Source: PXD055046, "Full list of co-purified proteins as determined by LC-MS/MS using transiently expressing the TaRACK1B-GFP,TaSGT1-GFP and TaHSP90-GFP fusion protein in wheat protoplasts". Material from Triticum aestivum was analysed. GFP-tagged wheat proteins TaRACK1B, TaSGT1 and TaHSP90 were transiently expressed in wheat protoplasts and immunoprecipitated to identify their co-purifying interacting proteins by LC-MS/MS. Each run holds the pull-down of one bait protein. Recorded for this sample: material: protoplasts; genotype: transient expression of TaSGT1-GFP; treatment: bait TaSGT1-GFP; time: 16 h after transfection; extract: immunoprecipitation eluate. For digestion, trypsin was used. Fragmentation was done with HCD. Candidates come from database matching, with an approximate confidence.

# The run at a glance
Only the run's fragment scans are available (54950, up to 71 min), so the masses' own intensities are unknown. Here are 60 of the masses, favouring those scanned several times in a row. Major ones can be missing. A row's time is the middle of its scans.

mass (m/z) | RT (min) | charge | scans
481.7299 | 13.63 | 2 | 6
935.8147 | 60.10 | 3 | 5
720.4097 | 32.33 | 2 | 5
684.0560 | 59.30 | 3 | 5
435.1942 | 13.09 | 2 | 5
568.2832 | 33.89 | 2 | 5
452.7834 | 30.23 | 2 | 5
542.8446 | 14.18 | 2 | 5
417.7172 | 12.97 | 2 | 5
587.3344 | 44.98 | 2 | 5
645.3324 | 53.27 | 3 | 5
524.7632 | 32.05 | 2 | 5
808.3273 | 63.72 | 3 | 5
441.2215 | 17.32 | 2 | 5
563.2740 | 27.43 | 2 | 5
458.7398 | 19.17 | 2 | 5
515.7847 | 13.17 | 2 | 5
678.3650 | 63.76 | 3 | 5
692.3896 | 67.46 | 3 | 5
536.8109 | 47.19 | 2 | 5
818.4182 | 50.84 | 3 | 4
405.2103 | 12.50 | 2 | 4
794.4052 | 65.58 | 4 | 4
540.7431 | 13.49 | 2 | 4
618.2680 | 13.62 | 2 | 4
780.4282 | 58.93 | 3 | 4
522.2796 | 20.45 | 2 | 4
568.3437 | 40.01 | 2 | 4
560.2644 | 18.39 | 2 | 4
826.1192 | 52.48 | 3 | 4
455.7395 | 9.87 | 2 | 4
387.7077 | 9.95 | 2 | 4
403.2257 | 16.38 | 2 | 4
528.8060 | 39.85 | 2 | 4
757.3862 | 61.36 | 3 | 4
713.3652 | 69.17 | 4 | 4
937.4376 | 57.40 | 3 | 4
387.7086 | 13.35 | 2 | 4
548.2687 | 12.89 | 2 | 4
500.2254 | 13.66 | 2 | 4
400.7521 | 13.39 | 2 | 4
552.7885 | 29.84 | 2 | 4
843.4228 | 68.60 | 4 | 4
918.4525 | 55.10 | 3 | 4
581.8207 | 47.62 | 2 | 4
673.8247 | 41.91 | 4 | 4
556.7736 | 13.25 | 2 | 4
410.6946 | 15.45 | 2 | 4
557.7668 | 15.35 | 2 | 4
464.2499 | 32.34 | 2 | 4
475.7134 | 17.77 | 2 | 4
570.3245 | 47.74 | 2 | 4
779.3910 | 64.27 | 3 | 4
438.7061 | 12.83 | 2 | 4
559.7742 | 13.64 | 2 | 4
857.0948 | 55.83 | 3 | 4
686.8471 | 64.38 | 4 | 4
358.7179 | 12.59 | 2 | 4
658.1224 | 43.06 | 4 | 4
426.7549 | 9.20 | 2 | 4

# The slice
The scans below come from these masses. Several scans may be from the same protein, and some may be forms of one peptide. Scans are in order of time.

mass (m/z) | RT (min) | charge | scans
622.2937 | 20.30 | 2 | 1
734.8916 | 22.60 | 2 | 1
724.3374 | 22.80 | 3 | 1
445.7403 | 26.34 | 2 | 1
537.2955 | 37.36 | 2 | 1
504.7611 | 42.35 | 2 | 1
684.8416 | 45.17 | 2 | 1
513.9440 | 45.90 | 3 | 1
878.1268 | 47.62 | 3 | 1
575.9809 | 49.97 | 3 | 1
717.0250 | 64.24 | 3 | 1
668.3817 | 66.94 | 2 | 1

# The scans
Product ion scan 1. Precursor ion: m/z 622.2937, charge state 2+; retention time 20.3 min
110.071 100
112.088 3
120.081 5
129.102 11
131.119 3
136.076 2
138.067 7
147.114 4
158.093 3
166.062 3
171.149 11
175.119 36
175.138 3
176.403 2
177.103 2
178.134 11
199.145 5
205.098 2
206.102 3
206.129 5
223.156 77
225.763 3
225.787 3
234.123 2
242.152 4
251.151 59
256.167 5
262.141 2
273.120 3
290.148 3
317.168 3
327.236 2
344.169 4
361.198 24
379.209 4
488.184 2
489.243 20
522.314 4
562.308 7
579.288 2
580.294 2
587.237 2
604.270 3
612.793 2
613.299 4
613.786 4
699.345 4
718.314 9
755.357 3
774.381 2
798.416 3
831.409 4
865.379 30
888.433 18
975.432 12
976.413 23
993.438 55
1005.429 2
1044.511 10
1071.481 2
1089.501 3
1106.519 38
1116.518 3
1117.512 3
Putative peptide: HLQFNDQADR
P(correct): 0.99
From: Isopropylmalate dehydrogenase-like domain-containing protein (CFC21_083418, A0A9R1I8K7)
Fragment annotation:
110.071,immonium H
112.088,immonium R-NH3
120.081,immonium F
158.093,y1-NH3
175.119,y1
223.156,a2
242.152,int(LQ)
251.151,b2
273.120,y2-NH3
290.148,y2
361.198,b3-H2O
379.209,b3
489.243,y4
587.237,y5-NH3
604.270,y5
613.786,p-NH3²⁺
718.314,y6
755.357,b6
865.379,y7
975.432,y8-H2O
976.413,y8-NH3
993.438,y8
1089.501,y9-NH3
1106.519,y9

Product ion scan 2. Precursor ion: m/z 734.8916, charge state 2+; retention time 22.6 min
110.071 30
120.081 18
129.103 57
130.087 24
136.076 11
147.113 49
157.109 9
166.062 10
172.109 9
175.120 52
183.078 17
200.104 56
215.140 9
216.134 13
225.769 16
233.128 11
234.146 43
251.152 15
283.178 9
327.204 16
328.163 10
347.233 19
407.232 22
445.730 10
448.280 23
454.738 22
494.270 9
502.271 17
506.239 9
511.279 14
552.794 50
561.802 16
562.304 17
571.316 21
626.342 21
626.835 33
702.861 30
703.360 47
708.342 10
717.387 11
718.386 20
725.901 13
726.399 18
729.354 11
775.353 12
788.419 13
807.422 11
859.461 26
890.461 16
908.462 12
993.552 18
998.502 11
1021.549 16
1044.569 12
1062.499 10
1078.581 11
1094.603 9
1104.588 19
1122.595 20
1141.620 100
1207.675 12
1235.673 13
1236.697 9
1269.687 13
Putative peptide: AQQPGKAEELLER
P(correct): 0.99
From: Uncharacterized protein (TRAES_3BF049800120CFD_c1, A0A077RQZ9)
Fragment annotation:
157.109,y1-H2O
172.109,a2
175.120,y1
183.078,b2-NH3
200.104,b2
283.178,int(PGK)
328.163,b3
562.304,y10-H2O²⁺
571.316,y10²⁺
626.342,y11-H2O²⁺
626.835,y11-NH3²⁺
788.419,y6
859.461,y7
1044.569,y9
1141.620,y10
1269.687,y11

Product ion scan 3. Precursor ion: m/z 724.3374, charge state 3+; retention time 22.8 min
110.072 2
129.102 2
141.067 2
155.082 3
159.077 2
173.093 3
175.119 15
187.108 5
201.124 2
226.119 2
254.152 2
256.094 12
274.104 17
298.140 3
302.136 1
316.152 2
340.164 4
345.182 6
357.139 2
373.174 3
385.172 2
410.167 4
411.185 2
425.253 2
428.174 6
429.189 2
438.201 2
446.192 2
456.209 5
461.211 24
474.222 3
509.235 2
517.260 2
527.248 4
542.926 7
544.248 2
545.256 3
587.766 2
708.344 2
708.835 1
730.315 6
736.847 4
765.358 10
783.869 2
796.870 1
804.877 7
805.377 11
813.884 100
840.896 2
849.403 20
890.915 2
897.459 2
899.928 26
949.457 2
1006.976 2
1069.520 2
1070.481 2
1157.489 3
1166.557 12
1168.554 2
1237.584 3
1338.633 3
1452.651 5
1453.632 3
Putative peptide: ASDVTAPGGGALSGGSRPGDGGGDR
P(correct): 0.99
From: Cold shock protein-1 (WCSP1, Q8LPA7)
Fragment annotation:
141.067,b2-H2O
155.082,int(PG)
159.077,b2
173.093,int(TA)
175.119,y1
201.124,int(VT)
226.119,int(APG)
256.094,b3-H2O
274.104,b3
298.140,int(DVT-H2O)
302.136,int(SDV)
316.152,int(DVT)
340.164,int(PGGGA)
373.174,b4
456.209,b5-H2O
461.211,y5
474.222,b5
517.260,a6
527.248,b6-H2O
544.248,y12²⁺
545.256,b6
587.766,y13²⁺
708.344,y16²⁺
730.315,y8
736.847,y17²⁺
765.358,y18²⁺
804.877,y19-H2O²⁺
805.377,y19-NH3²⁺
813.884,y19²⁺
840.896,y20-NH3²⁺
849.403,y20²⁺
890.915,y21-H2O²⁺
899.928,y21²⁺
949.457,y22²⁺
1006.976,y23²⁺
1157.489,y13-NH3

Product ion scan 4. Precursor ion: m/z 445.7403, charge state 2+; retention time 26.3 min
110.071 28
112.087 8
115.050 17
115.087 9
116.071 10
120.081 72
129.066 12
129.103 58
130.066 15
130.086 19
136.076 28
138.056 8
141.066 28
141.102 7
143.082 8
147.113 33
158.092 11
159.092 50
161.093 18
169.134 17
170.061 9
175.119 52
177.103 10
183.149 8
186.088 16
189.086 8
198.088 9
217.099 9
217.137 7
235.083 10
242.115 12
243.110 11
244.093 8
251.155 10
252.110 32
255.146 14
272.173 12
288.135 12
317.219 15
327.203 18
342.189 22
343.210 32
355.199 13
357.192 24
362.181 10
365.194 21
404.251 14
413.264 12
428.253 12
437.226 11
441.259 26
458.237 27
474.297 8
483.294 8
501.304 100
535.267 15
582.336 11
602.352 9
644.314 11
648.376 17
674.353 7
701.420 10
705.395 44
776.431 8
Putative peptide: GGAGFPSGLK
P(correct): 0.99
From: NADH dehydrogenase [ubiquinone] flavoprotein 1, mitochondrial (CAMPLR22A2D_LOCUS2285, A0A9R1ETE4)
Fragment annotation:
115.050,b2
120.081,immonium F
129.103,y1-H2O
130.086,y1-NH3
147.113,y1
158.092,a3
186.088,b3
242.115,int(PSG)
243.110,b4
251.155,y5²⁺
317.219,y3
355.199,int(PSGL)
404.251,y4
437.226,p-NH3²⁺
483.294,y5-H2O
501.304,y5
648.376,y6
705.395,y7
776.431,y8

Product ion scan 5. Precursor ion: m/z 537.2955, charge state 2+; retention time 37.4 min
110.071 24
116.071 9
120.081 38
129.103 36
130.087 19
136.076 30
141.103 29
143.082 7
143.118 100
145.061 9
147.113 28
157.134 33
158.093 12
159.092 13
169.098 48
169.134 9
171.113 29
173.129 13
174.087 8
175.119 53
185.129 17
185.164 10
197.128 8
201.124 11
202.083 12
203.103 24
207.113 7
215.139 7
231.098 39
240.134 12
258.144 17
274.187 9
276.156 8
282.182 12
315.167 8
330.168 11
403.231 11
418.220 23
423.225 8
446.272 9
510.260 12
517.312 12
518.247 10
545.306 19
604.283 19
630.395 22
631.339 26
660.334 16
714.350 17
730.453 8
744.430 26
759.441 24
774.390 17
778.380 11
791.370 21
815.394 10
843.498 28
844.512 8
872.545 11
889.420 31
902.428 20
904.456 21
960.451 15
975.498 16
Putative peptide: NSLELALASR
P(correct): 0.75
Close rivals: something unlisted (confidence 0.25)
From: 1,4-alpha-glucan branching enzyme (I0B8P4), if the peptide is right
Fragment annotation:
158.093,y1-NH3
174.087,a2
175.119,y1
202.083,b2
315.167,b3
446.272,y4
517.312,y5
630.395,y6
759.441,y7

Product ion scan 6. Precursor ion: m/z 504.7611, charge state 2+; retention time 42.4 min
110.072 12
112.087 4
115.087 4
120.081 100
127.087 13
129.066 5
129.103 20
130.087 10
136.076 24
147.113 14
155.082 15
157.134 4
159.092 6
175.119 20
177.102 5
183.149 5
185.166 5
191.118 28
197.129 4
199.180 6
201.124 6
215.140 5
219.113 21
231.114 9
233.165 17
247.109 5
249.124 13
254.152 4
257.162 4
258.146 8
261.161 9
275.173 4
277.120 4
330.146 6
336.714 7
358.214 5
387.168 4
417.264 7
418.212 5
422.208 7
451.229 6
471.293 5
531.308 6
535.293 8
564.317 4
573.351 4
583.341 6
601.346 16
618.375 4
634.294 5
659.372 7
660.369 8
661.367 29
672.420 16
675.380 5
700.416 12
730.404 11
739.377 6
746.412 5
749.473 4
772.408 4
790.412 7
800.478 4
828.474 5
Putative peptide: AFEPLFER
P(correct): 0.98
From: Exocyst complex component SEC5 (A0A3B6AZ86)
Fragment annotation:
112.087,immonium R-NH3
120.081,immonium F
175.119,y1
191.118,a2
219.113,b2
330.146,b3-H2O
358.214,int(PLF)
451.229,y3
564.317,y4
661.367,y5
772.408,y6-H2O
790.412,y6

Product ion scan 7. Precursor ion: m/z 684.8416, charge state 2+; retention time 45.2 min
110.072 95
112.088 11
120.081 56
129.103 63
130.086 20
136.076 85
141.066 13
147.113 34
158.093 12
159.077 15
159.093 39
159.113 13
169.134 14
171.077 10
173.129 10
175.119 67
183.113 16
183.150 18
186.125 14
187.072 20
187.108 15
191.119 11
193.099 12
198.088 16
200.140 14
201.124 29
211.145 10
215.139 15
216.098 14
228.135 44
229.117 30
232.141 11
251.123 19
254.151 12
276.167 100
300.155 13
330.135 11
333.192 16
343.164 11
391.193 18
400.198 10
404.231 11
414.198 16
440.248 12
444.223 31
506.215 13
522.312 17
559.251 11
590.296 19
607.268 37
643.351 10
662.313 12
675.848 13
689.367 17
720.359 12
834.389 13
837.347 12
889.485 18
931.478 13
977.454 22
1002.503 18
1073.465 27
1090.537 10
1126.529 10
Putative peptide: QSTYSLVADAWK
P(correct): 0.99
From: Uncharacterized protein (TRAES_3BF049800120CFD_c1, A0A077RQZ9)
Fragment annotation:
129.103,y1-H2O
130.086,y1-NH3
136.076,immonium Y
147.113,y1
159.093,immonium W
198.088,b2-H2O
216.098,b2
333.192,y2
404.231,y3
590.296,y5
662.313,b6-H2O
675.848,p-H2O²⁺
689.367,y6
889.485,y8

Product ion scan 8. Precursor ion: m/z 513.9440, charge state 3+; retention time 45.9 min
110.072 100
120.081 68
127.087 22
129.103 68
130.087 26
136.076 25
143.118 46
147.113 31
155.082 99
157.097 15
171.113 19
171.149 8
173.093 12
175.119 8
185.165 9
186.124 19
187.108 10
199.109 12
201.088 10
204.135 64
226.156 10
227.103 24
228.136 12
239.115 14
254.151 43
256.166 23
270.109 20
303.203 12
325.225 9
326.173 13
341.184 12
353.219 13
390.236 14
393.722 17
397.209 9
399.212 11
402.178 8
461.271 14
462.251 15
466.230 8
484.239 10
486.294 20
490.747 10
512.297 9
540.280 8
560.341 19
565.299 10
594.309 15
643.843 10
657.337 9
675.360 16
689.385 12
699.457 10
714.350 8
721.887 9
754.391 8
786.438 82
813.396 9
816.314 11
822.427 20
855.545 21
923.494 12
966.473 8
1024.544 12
Putative peptide: PGVVYTHPEVASVGK
P(correct): 0.99
Fragment annotation:
110.072,immonium H
127.087,a2
129.103,y1-H2O
130.087,y1-NH3
136.076,immonium Y
143.118,int(VA-CO)
147.113,y1
155.082,b2
157.097,int(GV)
171.113,int(VA)
186.124,y2-H2O
187.108,y2-NH3
199.109,int(PE-CO)
204.135,y2
226.156,a3
227.103,int(PE)
239.115,int(TH)
254.151,b3
256.166,int(GVV)
303.203,y3
325.225,a4
326.173,int(PEV)
353.219,b4
390.236,y4
393.722,y8²⁺
397.209,int(PEVA)
402.178,int(YTH)
461.271,y5
462.251,y9²⁺
484.239,int(PEVAS)
490.747,b9²⁺
540.280,b10²⁺
560.341,y6
594.309,y11²⁺
643.843,y12²⁺
689.385,y7
721.887,y14²⁺
754.391,b7
786.438,y8
923.494,y9
1024.544,y10

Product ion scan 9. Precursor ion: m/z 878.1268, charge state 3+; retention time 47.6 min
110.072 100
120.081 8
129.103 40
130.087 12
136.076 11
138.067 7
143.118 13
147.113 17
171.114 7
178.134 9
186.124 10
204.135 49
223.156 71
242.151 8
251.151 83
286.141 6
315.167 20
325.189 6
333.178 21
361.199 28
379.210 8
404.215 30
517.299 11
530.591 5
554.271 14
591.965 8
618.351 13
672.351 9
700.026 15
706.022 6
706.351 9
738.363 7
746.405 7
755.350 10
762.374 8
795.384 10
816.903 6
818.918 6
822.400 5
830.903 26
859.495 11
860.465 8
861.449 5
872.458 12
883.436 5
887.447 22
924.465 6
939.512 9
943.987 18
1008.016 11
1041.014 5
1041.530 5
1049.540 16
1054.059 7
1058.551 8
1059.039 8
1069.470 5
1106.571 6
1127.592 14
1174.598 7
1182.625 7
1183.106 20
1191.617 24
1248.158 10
Relative to scan 1, this peptide measures about 1388.79 Da heavier. The peaks in common include that scan's b2, b3 and b6.
Putative peptide: HLQFNDQADRIHNAILQTIAEGK
P(correct): 0.99
From: Isopropylmalate dehydrogenase-like domain-containing protein (CFC21_083418, A0A9R1I8K7)
Fragment annotation:
110.072,immonium H
120.081,immonium F
129.103,y1-H2O
130.087,y1-NH3
147.113,y1
186.124,y2-H2O
204.135,y2
223.156,a2
242.151,int(LQ)
251.151,b2
315.167,y3-H2O
333.178,y3
361.199,b3-H2O
379.210,b3
404.215,y4
517.299,y5
618.351,y6
738.363,b12²⁺
746.405,y7
755.350,b6
795.384,b13²⁺
830.903,b14²⁺
859.495,y8
872.458,p-NH3³⁺
887.447,b15²⁺
939.512,y17²⁺
943.987,b16²⁺
1008.016,b17²⁺
1049.540,b18-H2O²⁺
1054.059,y19²⁺
1058.551,b18²⁺
1069.470,b9
1106.571,b19-NH3²⁺
1127.592,y20²⁺
1183.106,y21-NH3²⁺
1191.617,y21²⁺
1248.158,y22²⁺

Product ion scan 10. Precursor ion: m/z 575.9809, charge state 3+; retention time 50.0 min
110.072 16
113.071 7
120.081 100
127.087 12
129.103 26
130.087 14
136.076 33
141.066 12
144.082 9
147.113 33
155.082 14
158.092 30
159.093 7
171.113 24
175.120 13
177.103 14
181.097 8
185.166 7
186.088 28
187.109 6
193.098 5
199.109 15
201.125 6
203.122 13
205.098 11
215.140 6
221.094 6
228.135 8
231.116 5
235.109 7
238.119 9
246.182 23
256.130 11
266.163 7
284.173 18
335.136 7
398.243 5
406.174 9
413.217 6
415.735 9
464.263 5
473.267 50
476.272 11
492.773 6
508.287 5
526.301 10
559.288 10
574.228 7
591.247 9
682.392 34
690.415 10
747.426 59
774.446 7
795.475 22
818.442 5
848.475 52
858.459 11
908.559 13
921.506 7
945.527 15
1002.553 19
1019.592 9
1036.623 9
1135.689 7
Putative peptide: NAGYNAVQIIGVLEHK
P(correct): 0.99
From: 1,4-alpha-glucan branching enzyme (I0B8P4)
Fragment annotation:
110.072,immonium H
129.103,y1-H2O
130.087,y1-NH3
136.076,immonium Y
147.113,y1
158.092,a2
186.088,b2
266.163,y2-H2O
284.173,y2
335.136,int(GYN)
398.243,y7²⁺
406.174,b4
413.217,y3
508.287,y4-H2O
526.301,y4
574.228,b6-NH3
682.392,y6
795.475,y7
908.559,y8
1019.592,y9-NH3
1036.623,y9
1135.689,y10

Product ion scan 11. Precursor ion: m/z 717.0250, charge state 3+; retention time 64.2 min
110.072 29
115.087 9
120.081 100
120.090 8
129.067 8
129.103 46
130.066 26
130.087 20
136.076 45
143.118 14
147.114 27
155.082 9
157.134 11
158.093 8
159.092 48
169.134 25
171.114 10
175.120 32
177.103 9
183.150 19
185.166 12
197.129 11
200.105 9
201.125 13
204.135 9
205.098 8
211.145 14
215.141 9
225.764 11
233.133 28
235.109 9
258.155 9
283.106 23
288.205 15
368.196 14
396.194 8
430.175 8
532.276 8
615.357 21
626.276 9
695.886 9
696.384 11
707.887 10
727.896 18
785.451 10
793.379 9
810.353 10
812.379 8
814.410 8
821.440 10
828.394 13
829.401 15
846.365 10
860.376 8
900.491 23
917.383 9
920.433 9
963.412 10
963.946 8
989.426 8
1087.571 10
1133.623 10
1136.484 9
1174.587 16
Putative peptide: EHYLSTEEFIDAVAQQLR
P(correct): 0.95
From: Isocitrate dehydrogenase [NADP] (CAMPLR22A2D_LOCUS3635, A0A9R1EVV6)
Fragment annotation:
110.072,immonium H
120.081,immonium F
136.076,immonium Y
158.093,y1-NH3
175.120,y1
288.205,y2
430.175,b3
615.357,y5
785.451,y7
860.376,b7
900.491,y8
989.426,b8
1136.484,b9

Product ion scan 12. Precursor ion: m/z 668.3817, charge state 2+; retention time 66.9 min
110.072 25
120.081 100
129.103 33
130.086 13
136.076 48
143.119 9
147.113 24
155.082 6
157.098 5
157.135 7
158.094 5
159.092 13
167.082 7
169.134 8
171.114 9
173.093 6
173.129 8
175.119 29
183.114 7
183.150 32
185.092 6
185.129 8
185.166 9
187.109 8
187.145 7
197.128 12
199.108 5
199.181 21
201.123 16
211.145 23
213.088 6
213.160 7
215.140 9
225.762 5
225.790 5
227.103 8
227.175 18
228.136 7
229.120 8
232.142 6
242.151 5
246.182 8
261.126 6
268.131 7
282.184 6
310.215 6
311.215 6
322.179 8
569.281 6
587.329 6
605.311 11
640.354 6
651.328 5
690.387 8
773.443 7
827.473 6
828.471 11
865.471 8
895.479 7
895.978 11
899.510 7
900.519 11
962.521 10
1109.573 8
Putative peptide: LIFPYLDLDVK
P(correct): 0.99
From: Isocitrate dehydrogenase [NADP] (CAMPLR22A2D_LOCUS3635, A0A9R1EVV6)
Fragment annotation:
120.081,immonium F
129.103,y1-H2O
130.086,y1-NH3
136.076,immonium Y
147.113,y1
199.181,a2
227.175,b2
246.182,y2
865.471,y7
962.521,y8
1109.573,y9

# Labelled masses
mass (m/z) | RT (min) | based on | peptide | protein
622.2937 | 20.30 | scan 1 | HLQFNDQADR | Isopropylmalate dehydrogenase-like domain-containing protein (A0A9R1I8K7)
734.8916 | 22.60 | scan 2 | AQQPGKAEELLER | Uncharacterized protein (A0A077RQZ9)
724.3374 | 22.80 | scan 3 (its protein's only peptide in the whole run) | ASDVTAPGGGALSGGSRPGDGGGDR | WCSP1 (rests on one peptide)
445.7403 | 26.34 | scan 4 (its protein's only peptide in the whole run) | GGAGFPSGLK | NADH dehydrogenase [ubiquinone] flavoprotein 1, mitochondrial (A0A9R1ETE4) (rests on one peptide)
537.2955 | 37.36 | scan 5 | NSLELALASR (uncertain) | 1,4-alpha-glucan branching enzyme (I0B8P4), if the peptide is right
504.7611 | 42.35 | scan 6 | AFEPLFER | Exocyst complex component SEC5 (A0A3B6AZ86)
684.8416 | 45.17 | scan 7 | QSTYSLVADAWK | Uncharacterized protein (A0A077RQZ9)
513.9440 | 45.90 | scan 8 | PGVVYTHPEVASVGK | -
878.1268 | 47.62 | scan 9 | HLQFNDQADRIHNAILQTIAEGK | Isopropylmalate dehydrogenase-like domain-containing protein (A0A9R1I8K7)
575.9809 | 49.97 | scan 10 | NAGYNAVQIIGVLEHK | 1,4-alpha-glucan branching enzyme (I0B8P4)
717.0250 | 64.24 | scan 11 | EHYLSTEEFIDAVAQQLR | Isocitrate dehydrogenase [NADP] (A0A9R1EVV6)
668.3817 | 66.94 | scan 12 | LIFPYLDLDVK | Isocitrate dehydrogenase [NADP] (A0A9R1EVV6)

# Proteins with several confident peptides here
- Scans 1 and 9: 2 peptides of Isopropylmalate dehydrogenase-like domain-containing protein (CFC21_083418, A0A9R1I8K7). These scans cover residues 351-373 of its 396 residues.
- Scans 2 and 7: 2 peptides of Uncharacterized protein (TRAES_3BF049800120CFD_c1, A0A077RQZ9). These scans cover residues 414-426 and 506-517 of its 642 residues.
- Scans 11 and 12: 2 peptides of Isocitrate dehydrogenase [NADP] (CAMPLR22A2D_LOCUS3635, A0A9R1EVV6). These scans cover residues 94-104 and 450-467 of its 476 residues.